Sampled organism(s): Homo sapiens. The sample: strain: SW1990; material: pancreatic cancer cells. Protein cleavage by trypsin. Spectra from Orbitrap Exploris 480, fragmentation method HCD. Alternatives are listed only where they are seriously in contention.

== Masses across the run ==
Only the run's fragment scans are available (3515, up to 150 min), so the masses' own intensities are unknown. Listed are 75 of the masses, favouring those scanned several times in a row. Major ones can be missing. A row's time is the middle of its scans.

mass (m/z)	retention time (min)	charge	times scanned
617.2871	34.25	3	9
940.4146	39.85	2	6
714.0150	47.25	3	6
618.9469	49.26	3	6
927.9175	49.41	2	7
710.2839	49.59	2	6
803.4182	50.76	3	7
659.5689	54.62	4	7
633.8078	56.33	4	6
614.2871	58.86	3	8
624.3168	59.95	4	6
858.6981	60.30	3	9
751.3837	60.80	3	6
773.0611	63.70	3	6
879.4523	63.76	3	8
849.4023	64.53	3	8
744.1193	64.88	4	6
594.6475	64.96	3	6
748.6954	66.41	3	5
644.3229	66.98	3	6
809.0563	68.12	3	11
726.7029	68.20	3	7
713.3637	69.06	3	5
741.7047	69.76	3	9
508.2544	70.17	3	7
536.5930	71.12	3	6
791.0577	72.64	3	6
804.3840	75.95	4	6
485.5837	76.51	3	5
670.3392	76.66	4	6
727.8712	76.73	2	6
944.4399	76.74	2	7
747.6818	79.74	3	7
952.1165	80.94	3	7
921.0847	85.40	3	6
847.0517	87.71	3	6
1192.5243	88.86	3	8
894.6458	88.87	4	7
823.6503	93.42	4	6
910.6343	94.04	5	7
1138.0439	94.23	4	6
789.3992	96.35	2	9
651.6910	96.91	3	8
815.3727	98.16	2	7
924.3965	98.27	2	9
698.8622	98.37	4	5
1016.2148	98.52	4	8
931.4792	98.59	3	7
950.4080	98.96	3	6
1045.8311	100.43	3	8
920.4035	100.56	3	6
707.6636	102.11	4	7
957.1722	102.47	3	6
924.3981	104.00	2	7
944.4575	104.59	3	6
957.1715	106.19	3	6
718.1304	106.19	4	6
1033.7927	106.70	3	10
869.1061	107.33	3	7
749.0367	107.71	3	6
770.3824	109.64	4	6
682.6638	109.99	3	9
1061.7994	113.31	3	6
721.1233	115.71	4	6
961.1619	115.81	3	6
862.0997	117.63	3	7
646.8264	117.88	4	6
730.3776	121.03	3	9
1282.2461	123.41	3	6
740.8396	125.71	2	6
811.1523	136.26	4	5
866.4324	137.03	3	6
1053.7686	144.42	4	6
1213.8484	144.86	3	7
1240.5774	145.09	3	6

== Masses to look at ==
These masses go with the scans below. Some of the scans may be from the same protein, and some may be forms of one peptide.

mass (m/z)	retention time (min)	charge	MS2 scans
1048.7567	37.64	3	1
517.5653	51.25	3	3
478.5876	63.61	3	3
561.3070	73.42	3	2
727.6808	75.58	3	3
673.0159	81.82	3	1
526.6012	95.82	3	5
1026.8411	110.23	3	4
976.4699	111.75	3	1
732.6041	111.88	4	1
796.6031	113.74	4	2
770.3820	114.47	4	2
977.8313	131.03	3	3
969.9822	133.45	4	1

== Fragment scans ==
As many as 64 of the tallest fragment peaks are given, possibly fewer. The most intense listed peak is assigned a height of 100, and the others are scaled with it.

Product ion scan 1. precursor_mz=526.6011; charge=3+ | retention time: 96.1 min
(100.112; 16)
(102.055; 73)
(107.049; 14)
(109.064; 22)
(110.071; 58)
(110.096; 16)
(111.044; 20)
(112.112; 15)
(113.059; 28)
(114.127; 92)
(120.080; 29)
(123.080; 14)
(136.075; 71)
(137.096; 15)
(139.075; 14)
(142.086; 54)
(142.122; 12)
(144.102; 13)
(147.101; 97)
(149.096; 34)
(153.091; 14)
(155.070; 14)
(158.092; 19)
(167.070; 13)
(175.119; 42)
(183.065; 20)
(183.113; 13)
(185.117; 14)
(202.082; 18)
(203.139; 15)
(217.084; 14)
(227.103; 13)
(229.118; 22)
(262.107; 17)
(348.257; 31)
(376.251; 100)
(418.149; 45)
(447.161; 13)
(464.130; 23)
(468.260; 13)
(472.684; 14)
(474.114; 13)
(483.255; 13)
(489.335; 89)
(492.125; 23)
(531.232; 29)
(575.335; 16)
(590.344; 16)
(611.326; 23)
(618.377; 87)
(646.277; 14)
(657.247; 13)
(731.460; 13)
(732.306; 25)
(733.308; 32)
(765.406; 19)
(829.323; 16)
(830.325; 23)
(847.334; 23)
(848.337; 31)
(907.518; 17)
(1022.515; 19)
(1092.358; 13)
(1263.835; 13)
Annotated peaks: 102.055 -> imm(E); 136.075 -> imm(Y); 158.092 -> y1-NH3; 175.119 -> y1; 348.257 -> a1; 376.251 -> b1; 418.149 -> y2; 489.335 -> b2; 531.232 -> y3; 618.377 -> b3; 731.460 -> b4; 732.306 -> y5; 829.323 -> y6-H2O; 847.334 -> y6
Peptide: (+304.21)-ALELDSNLY(+79.97)R (high)
Protein: Myosin-9 (MYH9, P35579)

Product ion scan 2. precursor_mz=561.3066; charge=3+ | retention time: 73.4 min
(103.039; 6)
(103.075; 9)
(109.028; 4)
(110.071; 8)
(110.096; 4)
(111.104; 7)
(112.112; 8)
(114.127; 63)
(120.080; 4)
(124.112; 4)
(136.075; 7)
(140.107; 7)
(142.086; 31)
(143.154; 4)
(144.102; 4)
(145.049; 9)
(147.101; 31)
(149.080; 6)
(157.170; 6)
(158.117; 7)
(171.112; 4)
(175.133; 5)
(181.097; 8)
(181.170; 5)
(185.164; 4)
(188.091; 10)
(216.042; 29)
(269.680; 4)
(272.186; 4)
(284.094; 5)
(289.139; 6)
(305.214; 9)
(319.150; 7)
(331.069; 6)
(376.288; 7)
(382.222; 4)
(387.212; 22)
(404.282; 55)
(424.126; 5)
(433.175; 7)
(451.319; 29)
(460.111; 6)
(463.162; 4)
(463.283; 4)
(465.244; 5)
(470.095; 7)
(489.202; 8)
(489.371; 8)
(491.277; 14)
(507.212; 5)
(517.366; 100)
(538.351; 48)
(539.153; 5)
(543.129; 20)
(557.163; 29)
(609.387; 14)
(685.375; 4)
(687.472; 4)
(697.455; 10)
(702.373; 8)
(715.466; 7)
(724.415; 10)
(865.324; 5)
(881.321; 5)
Annotated peaks: 136.075 -> imm(Y); 216.042 -> imm(Y(ph)); 269.680 -> y2²⁺; 305.214 -> intact tag; 376.288 -> a1; 404.282 -> b1; 451.319 -> y1; 460.111 -> int. TY(+79.97)D; 489.371 -> a2; 517.366 -> b2; 538.351 -> y2; 557.163 -> int. PTY(+79.97)D; 609.387 -> y3; 687.472 -> a4; 697.455 -> b4-H2O; 715.466 -> b4; 724.415 -> y4
Peptide: (+304.21)-VLPTY(+79.97)DASK(+304.21) (fairly high)
Protein: Filamin-B (FLNB, O75369)

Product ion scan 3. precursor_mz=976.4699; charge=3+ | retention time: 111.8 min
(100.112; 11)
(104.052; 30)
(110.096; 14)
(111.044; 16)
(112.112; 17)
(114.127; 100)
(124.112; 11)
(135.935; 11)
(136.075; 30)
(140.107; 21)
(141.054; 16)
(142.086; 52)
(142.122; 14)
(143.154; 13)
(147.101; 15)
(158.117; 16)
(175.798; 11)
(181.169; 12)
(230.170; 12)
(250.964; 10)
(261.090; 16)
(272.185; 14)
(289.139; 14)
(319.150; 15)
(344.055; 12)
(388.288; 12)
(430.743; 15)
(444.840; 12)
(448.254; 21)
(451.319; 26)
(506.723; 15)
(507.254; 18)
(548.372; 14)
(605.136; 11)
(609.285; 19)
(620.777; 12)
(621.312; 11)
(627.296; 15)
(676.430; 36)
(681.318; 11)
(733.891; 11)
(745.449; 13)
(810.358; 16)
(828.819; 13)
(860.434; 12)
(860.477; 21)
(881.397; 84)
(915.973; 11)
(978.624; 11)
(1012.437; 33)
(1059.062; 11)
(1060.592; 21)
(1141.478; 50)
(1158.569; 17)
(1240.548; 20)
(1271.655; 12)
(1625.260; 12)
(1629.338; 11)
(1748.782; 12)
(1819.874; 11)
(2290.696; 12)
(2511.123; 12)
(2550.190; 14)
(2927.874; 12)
Annotated peaks: 104.052 -> imm(M); 430.743 -> y5-H3PO4²⁺; 451.319 -> y1; 676.430 -> y3; 681.318 -> b3; 745.449 -> y4-H3PO4; 810.358 -> b4; 860.477 -> y5-H3PO4; 881.397 -> b5; 1012.437 -> b6; 1060.592 -> y7-H3PO4; 1141.478 -> b7; 1158.569 -> y7; 1240.548 -> b8; 1271.655 -> y8
Peptide: (+304.21)-EC(+57.02)SEAMEVETSVISIDS(+79.97)PQK(+304.21) (high)
Protein: TP53-binding protein 1 (TP53BP1, Q12888)

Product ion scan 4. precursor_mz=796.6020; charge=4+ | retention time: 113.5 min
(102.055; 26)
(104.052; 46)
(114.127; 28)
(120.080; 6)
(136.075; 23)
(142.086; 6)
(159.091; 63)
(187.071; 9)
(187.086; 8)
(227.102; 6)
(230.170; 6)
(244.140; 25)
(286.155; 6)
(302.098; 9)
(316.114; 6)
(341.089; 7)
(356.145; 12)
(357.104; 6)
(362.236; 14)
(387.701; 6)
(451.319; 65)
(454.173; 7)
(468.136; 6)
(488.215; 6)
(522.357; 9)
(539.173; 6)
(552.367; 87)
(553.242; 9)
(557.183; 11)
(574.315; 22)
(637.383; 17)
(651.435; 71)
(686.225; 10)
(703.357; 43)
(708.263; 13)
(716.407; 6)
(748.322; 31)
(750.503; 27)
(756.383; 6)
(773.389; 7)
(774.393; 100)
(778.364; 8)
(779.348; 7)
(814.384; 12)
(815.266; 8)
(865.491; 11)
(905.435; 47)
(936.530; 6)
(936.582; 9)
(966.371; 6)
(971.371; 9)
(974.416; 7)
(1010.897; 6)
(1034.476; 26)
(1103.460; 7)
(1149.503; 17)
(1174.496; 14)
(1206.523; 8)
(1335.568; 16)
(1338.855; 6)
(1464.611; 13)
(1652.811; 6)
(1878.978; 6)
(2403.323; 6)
Annotated peaks: 102.055 -> imm(E); 104.052 -> imm(M); 159.091 -> imm(W); 187.071 -> int. GE; 286.155 -> int. WV; 302.098 -> int. EDG; 316.114 -> int. DEA; 362.236 -> b1; 451.319 -> y1; 552.367 -> y2; 574.315 -> b3; 651.435 -> y3; 703.357 -> b4; 750.503 -> y4; 756.383 -> b5-H2O; 774.393 -> b5; 905.435 -> b6; 936.582 -> y5; 1034.476 -> b7; 1149.503 -> b8; 1206.523 -> b9; 1335.568 -> b10; 1464.611 -> b11
Peptide: (+304.21)-GPDEAMEDGEEGS(+79.97)DDEAEWVVTK(+304.21) (high)
Protein: EH domain-containing protein 2 (EHD2, Q9NZN4)

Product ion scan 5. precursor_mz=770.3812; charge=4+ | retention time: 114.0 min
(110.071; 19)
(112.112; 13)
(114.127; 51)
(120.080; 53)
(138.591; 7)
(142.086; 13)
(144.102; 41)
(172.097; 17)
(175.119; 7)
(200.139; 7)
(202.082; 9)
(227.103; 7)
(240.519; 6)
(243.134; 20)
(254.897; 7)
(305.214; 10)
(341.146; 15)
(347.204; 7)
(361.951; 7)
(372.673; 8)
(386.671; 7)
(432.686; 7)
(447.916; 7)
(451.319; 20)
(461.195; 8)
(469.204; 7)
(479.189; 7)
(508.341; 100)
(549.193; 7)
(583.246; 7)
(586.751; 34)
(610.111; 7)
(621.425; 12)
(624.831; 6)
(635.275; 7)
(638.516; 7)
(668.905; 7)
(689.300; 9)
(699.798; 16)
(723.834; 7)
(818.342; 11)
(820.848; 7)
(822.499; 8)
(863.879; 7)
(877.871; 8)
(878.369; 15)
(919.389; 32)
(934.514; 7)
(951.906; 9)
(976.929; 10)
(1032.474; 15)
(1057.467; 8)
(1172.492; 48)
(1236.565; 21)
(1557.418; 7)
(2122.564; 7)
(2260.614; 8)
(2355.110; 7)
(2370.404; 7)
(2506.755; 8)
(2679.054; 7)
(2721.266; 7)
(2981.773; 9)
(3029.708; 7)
Annotated peaks: 110.071 -> imm(H); 120.080 -> imm(F); 305.214 -> intact tag; 341.146 -> int. PEN; 386.671 -> b3²⁺; 451.319 -> y1; 469.204 -> int. PENQ; 508.341 -> y2; 583.246 -> int. PENQN; 586.751 -> b7²⁺; 621.425 -> y3; 635.275 -> b8²⁺; 699.798 -> b9²⁺; 820.848 -> b11²⁺; 822.499 -> y5; 877.871 -> b12²⁺; 878.369 -> b12²⁺ iso1; 934.514 -> y6-NH3; 1057.467 -> b6; 1172.492 -> b7
Peptide: (+304.21)-SHY(+79.97)ADVDPENQNFLLESNLGK(+304.21) (high)
Protein: Sodium-coupled neutral amino acid symporter 2 (SLC38A2, Q96QD8)

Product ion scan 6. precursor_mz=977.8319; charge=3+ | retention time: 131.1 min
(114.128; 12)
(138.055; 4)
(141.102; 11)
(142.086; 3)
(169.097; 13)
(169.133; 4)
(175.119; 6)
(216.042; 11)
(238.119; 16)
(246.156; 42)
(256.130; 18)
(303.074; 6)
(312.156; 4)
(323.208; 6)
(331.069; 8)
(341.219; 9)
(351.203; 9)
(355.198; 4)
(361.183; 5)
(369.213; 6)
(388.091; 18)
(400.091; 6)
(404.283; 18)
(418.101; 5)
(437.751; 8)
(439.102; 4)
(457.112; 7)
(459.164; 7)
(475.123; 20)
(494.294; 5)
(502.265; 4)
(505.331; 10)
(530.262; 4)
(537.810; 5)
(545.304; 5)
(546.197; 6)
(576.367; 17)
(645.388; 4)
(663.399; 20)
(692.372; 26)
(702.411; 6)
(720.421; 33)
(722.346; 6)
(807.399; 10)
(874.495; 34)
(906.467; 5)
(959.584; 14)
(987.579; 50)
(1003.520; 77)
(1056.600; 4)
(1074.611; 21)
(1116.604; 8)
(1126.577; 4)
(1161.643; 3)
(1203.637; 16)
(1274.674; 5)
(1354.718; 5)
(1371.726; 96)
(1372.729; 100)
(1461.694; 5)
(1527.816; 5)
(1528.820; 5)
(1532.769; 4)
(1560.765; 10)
Annotated peaks: 141.102 -> int. PA-CO; 169.097 -> int. PA; 175.119 -> y1; 216.042 -> imm(Y(ph)); 238.119 -> int. PAS-H2O; 246.156 -> y2; 256.130 -> int. PAS; 303.074 -> int. SY(+79.97)-CO; 312.156 -> int. PVD; 331.069 -> int. SY(+79.97); 355.198 -> int. PGLS; 361.183 -> y3; 369.213 -> int. PASL; 388.091 -> int. SY(+79.97)G; 400.091 -> int. SSY(+79.97)-H2O; 404.283 -> b1; 418.101 -> int. SSY(+79.97); 475.123 -> int. SSY(+79.97)G; 502.265 -> y9²⁺; 505.331 -> b2; 530.262 -> int. PVDFA; 545.304 -> y5; 576.367 -> b3; 645.388 -> b4-H2O; 663.399 -> b4; 692.372 -> y6; 702.411 -> b5-H2O; 720.421 -> b5; 807.399 -> y7; 874.495 -> b7; 906.467 -> y8; 959.584 -> a8; 987.579 -> b8; 1003.520 -> y9; 1056.600 -> b9-H2O; 1074.611 -> b9; 1116.604 -> y10; 1161.643 -> b10; 1203.637 -> y11; 1274.674 -> y12; 1371.726 -> y13; 1372.729 -> y13 iso1; 1461.694 -> b12; 1527.816 -> y15; 1528.820 -> y15 iso1; 1532.769 -> a13; 1560.765 -> b13
Peptide: (+304.21)-VTASGPGLSSY(+79.97)GVPASLPVDFAIDAR (high)
Protein: Filamin-B (FLNB, O75369)

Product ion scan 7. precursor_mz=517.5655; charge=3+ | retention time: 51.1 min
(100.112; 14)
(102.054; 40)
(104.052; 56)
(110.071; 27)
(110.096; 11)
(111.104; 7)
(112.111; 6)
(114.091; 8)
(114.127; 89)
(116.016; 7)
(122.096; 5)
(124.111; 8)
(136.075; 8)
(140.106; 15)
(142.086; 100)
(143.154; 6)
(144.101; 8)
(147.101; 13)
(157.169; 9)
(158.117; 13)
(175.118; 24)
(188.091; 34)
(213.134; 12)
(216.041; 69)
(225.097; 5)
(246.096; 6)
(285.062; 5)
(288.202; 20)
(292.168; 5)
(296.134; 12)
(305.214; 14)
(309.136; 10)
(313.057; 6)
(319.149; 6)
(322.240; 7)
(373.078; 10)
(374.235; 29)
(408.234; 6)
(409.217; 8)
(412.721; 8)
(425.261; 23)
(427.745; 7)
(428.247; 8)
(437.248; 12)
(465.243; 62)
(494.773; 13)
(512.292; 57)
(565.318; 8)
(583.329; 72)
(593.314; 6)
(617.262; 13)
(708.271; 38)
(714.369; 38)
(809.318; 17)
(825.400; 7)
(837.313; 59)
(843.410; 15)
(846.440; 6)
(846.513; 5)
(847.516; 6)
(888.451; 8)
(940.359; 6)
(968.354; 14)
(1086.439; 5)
Annotated peaks: 102.054 -> imm(E); 104.052 -> imm(M); 110.071 -> imm(H); 136.075 -> imm(Y); 175.118 -> y1; 213.134 -> y3²⁺; 216.041 -> imm(Y(ph)); 225.097 -> int. SH; 288.202 -> y2; 292.168 -> y5²⁺; 296.134 -> int. ASH; 305.214 -> intact tag; 373.078 -> int. Y(+79.97)E; 408.234 -> y3-NH3; 409.217 -> int. ASHL; 425.261 -> y3; 437.248 -> a1; 465.243 -> b1; 512.292 -> y4; 565.318 -> y5-H2O; 583.329 -> y5; 708.271 -> b2; 714.369 -> y6; 809.318 -> a3; 825.400 -> y7-H2O; 837.313 -> b3; 843.410 -> y7; 940.359 -> a4; 968.354 -> b4; 1086.439 -> y8
Peptide: (+304.21)-C(+57.02)Y(+79.97)EMASHLR (high)
Protein: Profilin-1 (PFN1, P07737)

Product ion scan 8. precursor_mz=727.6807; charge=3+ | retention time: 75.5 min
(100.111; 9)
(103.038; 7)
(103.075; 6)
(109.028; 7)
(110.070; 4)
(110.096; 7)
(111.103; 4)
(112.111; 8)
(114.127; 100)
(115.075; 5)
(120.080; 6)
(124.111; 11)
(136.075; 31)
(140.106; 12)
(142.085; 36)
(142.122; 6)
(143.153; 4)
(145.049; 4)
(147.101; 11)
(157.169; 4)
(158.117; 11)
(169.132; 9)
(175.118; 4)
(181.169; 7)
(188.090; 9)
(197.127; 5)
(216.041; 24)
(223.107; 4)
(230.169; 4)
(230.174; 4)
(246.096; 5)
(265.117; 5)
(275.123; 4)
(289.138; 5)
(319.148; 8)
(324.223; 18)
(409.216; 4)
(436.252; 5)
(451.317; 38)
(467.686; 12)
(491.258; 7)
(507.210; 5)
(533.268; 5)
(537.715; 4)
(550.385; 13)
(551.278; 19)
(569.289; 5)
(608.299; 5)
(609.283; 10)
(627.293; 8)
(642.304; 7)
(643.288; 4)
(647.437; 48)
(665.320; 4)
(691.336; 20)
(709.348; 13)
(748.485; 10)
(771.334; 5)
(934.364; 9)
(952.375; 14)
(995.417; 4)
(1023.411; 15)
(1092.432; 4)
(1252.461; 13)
Annotated peaks: 136.075 -> imm(Y); 216.041 -> imm(Y(ph)); 324.223 -> y3²⁺; 436.252 -> b1; 451.317 -> y1; 533.268 -> b2-H2O; 550.385 -> y2; 551.278 -> b2; 608.299 -> b3; 647.437 -> y3; 691.336 -> b4-H2O; 709.348 -> b4; 748.485 -> y4; 934.364 -> b5-H2O; 952.375 -> b5; 995.417 -> a6; 1023.411 -> b6; 1252.461 -> b8-H2O
Peptide: (+304.21)-MDGTY(+79.97)AC(+57.02)SYTPVK(+304.21) (high)
Protein: Filamin-B (FLNB, O75369)

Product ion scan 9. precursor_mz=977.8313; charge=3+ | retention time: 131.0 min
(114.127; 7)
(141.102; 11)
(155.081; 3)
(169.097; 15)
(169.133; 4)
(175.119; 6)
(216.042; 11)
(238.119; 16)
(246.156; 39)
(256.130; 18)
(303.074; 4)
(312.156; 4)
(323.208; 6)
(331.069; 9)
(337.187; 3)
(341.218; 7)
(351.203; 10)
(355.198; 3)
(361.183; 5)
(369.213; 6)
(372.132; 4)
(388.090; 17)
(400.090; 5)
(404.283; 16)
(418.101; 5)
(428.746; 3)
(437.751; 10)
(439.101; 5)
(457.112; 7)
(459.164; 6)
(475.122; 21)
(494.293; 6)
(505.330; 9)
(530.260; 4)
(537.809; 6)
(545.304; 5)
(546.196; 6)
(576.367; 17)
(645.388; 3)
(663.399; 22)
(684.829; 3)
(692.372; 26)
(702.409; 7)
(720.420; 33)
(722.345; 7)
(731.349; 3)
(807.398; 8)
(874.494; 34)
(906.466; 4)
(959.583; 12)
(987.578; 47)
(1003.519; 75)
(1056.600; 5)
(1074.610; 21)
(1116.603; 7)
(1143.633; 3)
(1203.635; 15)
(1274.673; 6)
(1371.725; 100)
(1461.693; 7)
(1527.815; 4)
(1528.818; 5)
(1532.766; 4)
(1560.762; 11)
The same precursor as scan 6 and at about the same time. Recurring here: that scan's y7, y8, y9, y10, y11, y12, y13 and y15.
Annotated peaks: 141.102 -> int. PA-CO; 155.081 -> int. GP; 169.097 -> int. PA; 175.119 -> y1; 216.042 -> imm(Y(ph)); 238.119 -> int. PAS-H2O; 246.156 -> y2; 256.130 -> int. PAS; 303.074 -> int. SY(+79.97)-CO; 312.156 -> int. PVD; 331.069 -> int. SY(+79.97); 355.198 -> int. PGLS; 361.183 -> y3; 369.213 -> int. PASL; 388.090 -> int. SY(+79.97)G; 400.090 -> int. SSY(+79.97)-H2O; 404.283 -> b1; 418.101 -> int. SSY(+79.97); 475.122 -> int. SSY(+79.97)G; 505.330 -> b2; 530.260 -> int. PVDFA; 545.304 -> y5; 576.367 -> b3; 645.388 -> b4-H2O; 663.399 -> b4; 692.372 -> y6; 702.409 -> b5-H2O; 720.420 -> b5; 807.398 -> y7; 874.494 -> b7; 906.466 -> y8; 959.583 -> a8; 987.578 -> b8; 1003.519 -> y9; 1056.600 -> b9-H2O; 1074.610 -> b9; 1116.603 -> y10; 1143.633 -> b10-H2O; 1203.635 -> y11; 1274.673 -> y12; 1371.725 -> y13; 1461.693 -> b12; 1527.815 -> y15; 1528.818 -> y15 iso1; 1532.766 -> a13; 1560.762 -> b13
Peptide: (+304.21)-VTASGPGLSSY(+79.97)GVPASLPVDFAIDAR (high)
Protein: Filamin-B (FLNB, O75369)

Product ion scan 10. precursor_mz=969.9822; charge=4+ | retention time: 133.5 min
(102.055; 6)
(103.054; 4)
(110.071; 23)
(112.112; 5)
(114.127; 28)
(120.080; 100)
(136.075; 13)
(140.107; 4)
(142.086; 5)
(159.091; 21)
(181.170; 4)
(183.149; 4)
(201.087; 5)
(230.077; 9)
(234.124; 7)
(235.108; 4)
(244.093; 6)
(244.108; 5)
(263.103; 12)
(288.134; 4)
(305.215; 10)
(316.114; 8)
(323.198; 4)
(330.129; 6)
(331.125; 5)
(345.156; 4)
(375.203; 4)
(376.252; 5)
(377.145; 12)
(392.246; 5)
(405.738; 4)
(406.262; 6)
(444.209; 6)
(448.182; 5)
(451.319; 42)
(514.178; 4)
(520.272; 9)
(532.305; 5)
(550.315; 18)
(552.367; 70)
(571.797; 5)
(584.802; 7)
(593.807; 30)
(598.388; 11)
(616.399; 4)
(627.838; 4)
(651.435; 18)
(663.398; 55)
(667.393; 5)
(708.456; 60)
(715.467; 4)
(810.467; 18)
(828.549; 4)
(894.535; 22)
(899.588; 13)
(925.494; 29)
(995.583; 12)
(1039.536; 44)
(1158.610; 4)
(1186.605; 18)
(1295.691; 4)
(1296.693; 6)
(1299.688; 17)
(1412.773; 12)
Annotated peaks: 102.055 -> imm(E); 120.080 -> imm(F); 136.075 -> imm(Y); 159.091 -> imm(W); 201.087 -> int. EA; 230.077 -> int. DN; 235.108 -> int. AY; 244.093 -> int. NE; 244.108 -> int. WG; 263.103 -> int. FD; 288.134 -> int. TW; 305.215 -> intact tag; 316.114 -> int. DEA; 330.129 -> int. AEE; 331.125 -> int. TND; 345.156 -> int. TWG; 375.203 -> int. NFL; 377.145 -> int. FDN; 392.246 -> b1; 444.209 -> int. ITND; 448.182 -> int. EFGN; 451.319 -> y1; 532.305 -> b3-H2O; 550.315 -> b3; 552.367 -> y2; 651.435 -> y3; 663.398 -> b4; 708.456 -> y4; 810.467 -> b5; 894.535 -> y5; 925.494 -> b6; 995.583 -> y6; 1039.536 -> b7; 1158.610 -> a8; 1186.605 -> b8; 1295.691 -> y9; 1299.688 -> b9; 1412.773 -> b10
Peptide: (+304.21)-SGTIFDNFLITNDEAYAEEFGNETWGVTK(+304.21) (high)
Protein: Calreticulin (CALR, P27797)

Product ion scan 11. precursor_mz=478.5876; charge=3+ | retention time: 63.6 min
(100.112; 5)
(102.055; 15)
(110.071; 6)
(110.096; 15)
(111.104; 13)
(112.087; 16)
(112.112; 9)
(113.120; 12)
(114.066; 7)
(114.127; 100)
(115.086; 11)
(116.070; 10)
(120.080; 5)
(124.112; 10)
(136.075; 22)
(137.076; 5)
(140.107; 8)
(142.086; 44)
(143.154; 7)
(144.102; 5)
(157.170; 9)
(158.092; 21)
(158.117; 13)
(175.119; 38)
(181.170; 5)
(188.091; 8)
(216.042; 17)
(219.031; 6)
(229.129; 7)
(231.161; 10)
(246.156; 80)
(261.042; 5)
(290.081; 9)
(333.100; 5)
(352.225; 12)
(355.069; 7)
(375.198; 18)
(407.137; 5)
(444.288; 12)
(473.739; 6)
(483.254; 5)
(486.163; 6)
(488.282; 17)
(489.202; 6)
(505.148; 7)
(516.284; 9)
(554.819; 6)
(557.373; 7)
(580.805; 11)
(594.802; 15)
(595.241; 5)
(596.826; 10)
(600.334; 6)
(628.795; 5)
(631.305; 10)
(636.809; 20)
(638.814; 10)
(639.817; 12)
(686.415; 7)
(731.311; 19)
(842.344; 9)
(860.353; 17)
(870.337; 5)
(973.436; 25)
Annotated peaks: 102.055 -> imm(E); 112.087 -> imm(R-NH3); 136.075 -> imm(Y); 158.092 -> y1-NH3; 175.119 -> y1; 216.042 -> imm(Y(ph)); 229.129 -> y2-NH3; 231.161 -> b1²⁺; 246.156 -> y2; 352.225 -> b3²⁺; 375.198 -> y3; 473.739 -> b4²⁺; 486.163 -> int. IEY(+79.97); 488.282 -> y4; 557.373 -> b2-NH3; 594.802 -> b6²⁺; 686.415 -> b3-NH3; 731.311 -> y5; 842.344 -> y6-H2O; 860.353 -> y6; 973.436 -> y7
Peptide: (+304.21)-RIEY(+79.97)IEAR (high)
Protein: Protein BRICK1 (BRK1, Q8WUW1)

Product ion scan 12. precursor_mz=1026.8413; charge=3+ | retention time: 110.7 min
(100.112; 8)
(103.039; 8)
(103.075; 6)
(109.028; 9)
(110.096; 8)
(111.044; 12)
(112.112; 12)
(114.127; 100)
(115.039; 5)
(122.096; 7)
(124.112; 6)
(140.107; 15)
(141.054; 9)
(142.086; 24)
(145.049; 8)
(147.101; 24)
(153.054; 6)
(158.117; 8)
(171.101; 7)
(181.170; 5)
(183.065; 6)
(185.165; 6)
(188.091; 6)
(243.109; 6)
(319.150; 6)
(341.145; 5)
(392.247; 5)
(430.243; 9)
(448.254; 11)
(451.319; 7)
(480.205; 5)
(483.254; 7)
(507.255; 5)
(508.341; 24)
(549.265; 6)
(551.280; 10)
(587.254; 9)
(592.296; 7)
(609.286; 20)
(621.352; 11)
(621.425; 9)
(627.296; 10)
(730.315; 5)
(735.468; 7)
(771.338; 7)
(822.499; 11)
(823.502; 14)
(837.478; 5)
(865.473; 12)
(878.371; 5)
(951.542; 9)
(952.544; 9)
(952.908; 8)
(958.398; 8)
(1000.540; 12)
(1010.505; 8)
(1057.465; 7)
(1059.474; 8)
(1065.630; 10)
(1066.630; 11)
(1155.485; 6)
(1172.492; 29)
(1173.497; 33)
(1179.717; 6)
Same neutral mass as scan 5, in a different charge state, but 3 min earlier. The peaks in common include that scan's b6, b7, y1, y2, y3 and y5.
Annotated peaks: 392.247 -> b1; 451.319 -> y1; 508.341 -> y2; 621.425 -> y3; 735.468 -> y4; 822.499 -> y5; 951.542 -> y6; 952.544 -> y6 iso1; 958.398 -> b5; 1057.465 -> b6; 1172.492 -> b7; 1173.497 -> b7 iso1
Peptide: (+304.21)-SHY(+79.97)ADVDPENQNFLLESNLGK(+304.21) (high)
Protein: Sodium-coupled neutral amino acid symporter 2 (SLC38A2, Q96QD8)

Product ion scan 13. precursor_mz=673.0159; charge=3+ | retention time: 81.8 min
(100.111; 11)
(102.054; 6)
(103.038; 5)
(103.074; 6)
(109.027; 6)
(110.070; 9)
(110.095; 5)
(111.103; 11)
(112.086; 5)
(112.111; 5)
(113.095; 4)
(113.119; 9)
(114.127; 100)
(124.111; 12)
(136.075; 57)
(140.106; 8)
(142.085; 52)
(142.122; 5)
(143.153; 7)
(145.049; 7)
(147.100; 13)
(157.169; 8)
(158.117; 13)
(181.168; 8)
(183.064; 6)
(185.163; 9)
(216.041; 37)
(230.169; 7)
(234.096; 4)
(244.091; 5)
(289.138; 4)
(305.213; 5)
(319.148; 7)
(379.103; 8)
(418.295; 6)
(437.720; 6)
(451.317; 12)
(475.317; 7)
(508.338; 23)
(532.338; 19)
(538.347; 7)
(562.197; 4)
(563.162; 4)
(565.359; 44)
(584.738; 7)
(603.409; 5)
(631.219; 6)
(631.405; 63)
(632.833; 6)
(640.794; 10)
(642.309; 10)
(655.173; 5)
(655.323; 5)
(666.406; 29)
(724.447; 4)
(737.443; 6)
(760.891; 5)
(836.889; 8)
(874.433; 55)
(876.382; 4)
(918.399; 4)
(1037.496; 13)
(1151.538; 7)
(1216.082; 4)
Annotated peaks: 102.054 -> imm(E); 136.075 -> imm(Y); 216.041 -> imm(Y(ph)); 305.213 -> intact tag; 418.295 -> b1; 451.317 -> y1; 508.338 -> y2; 532.338 -> b2; 565.359 -> y3; 603.409 -> a3; 631.405 -> b3; 666.406 -> y4; 737.443 -> y5; 874.433 -> b4; 1037.496 -> b5; 1151.538 -> b6
Peptide: (+304.21)-INVY(+79.97)YNEATGGK(+304.21) (high)
Protein: Tubulin beta-4B chain (TUBB4B, P68371)

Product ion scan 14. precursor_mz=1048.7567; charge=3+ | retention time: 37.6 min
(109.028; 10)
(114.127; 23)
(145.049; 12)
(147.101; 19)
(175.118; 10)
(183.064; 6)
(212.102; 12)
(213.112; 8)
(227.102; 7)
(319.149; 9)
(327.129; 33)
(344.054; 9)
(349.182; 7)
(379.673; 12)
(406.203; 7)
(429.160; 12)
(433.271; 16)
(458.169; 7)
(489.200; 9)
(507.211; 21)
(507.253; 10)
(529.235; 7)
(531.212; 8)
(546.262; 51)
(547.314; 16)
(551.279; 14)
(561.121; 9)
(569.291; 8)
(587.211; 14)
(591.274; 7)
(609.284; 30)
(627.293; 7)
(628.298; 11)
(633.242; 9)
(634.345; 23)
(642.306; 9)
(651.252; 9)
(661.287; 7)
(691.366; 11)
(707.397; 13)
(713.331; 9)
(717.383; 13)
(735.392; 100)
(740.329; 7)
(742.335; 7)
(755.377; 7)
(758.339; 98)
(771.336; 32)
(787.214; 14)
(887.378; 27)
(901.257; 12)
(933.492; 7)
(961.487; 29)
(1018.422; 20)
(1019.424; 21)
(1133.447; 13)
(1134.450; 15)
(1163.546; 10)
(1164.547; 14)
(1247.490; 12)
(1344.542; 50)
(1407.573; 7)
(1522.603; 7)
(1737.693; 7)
Annotated peaks: 175.118 -> y1; 327.129 -> int. PND; 349.182 -> y3; 406.203 -> y4; 429.160 -> int. PESD; 433.271 -> b1; 458.169 -> int. PDGMG; 547.314 -> b2; 561.121 -> int. SDY(+79.97)D; 634.345 -> b3; 707.397 -> a4; 717.383 -> b4-H2O; 735.392 -> b4; 787.214 -> int. PESDY(+79.97)D; 933.492 -> a6; 961.487 -> b6; 1018.422 -> y10-CH4SO; 1019.424 -> y10-CH4SO iso1; 1133.447 -> y11-CH4SO; 1134.450 -> y11-CH4SO iso1; 1163.546 -> b8; 1247.490 -> y12-CH4SO; 1344.542 -> y13-CH4SO
Peptide: (+304.21)-QNSTPESDY(+79.97)DNTPNDM(+15.99)EPDGMGSSR (medium) / (+304.21)-QNSTPESDY(+79.97)DNTPNDMEPDGM(+15.99)GSSR (very low)
Protein: ARF GTPase-activating protein GIT2 (GIT2, Q14161)

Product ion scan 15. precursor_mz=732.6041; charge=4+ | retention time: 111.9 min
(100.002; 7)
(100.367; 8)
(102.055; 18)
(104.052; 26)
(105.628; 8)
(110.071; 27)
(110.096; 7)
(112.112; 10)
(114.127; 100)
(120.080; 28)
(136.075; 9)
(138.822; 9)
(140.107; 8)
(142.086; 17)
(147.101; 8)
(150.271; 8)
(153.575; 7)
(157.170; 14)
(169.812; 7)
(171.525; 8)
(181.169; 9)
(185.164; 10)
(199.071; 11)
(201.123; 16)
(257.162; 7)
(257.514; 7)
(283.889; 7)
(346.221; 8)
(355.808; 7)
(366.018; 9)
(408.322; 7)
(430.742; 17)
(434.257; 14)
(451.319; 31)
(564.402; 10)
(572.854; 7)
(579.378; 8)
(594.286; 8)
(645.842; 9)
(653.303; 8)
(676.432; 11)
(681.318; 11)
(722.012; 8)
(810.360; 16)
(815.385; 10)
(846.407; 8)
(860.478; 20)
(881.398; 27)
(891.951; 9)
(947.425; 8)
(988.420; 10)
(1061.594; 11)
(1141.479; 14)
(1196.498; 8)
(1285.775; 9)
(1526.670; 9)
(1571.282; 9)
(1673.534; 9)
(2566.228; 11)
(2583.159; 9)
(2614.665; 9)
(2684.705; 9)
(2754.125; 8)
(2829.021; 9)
The same neutral mass as scan 3, in a different charge state and at about the same time. The peaks in common include that scan's b3, b4, b5, b7, y1 and y3.
Annotated peaks: 102.055 -> imm(E); 104.052 -> imm(M); 430.742 -> y5-H3PO4²⁺; 434.257 -> b1; 451.319 -> y1; 579.378 -> y2; 594.286 -> b2; 676.432 -> y3; 681.318 -> b3; 810.360 -> b4; 860.478 -> y5-H3PO4; 881.398 -> b5; 1141.479 -> b7
Peptide: (+304.21)-EC(+57.02)SEAMEVETSVISIDS(+79.97)PQK(+304.21) (high)
Protein: TP53-binding protein 1 (TP53BP1, Q12888)

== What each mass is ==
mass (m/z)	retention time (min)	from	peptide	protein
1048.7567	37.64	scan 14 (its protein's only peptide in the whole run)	(+304.21)-QNSTPESDY(+79.97)DNTPNDM(+15.99)EPDGMGSSR (site uncertain)	GIT2 (rests on one peptide)
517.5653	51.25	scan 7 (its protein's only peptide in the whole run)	(+304.21)-C(+57.02)Y(+79.97)EMASHLR	PFN1 (rests on one peptide)
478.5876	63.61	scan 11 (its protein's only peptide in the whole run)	(+304.21)-RIEY(+79.97)IEAR	BRK1 (rests on one peptide)
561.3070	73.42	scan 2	(+304.21)-VLPTY(+79.97)DASK(+304.21)	FLNB
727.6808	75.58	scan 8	(+304.21)-MDGTY(+79.97)AC(+57.02)SYTPVK(+304.21)	FLNB
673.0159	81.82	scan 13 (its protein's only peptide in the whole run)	(+304.21)-INVY(+79.97)YNEATGGK(+304.21)	TUBB4B (rests on one peptide)
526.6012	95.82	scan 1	(+304.21)-ALELDSNLY(+79.97)R	MYH9
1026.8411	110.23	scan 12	(+304.21)-SHY(+79.97)ADVDPENQNFLLESNLGK(+304.21)	SLC38A2
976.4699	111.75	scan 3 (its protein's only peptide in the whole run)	(+304.21)-EC(+57.02)SEAMEVETSVISIDS(+79.97)PQK(+304.21)	TP53BP1 (rests on one peptide)
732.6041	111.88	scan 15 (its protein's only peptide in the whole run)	(+304.21)-EC(+57.02)SEAMEVETSVISIDS(+79.97)PQK(+304.21)	TP53BP1 (rests on one peptide)
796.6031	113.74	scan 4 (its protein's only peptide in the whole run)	(+304.21)-GPDEAMEDGEEGS(+79.97)DDEAEWVVTK(+304.21)	EHD2 (rests on one peptide)
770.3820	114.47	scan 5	(+304.21)-SHY(+79.97)ADVDPENQNFLLESNLGK(+304.21)	SLC38A2
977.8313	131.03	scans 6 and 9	(+304.21)-VTASGPGLSSY(+79.97)GVPASLPVDFAIDAR	FLNB
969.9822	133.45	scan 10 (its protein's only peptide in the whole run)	(+304.21)-SGTIFDNFLITNDEAYAEEFGNETWGVTK(+304.21)	CALR (rests on one peptide)

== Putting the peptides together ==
- Scans 2, 6, 8 and 9: 3 peptides of Filamin-B (FLNB, O75369). These scans cover residues 700-712 and 1511-1545 of its 2602 residues.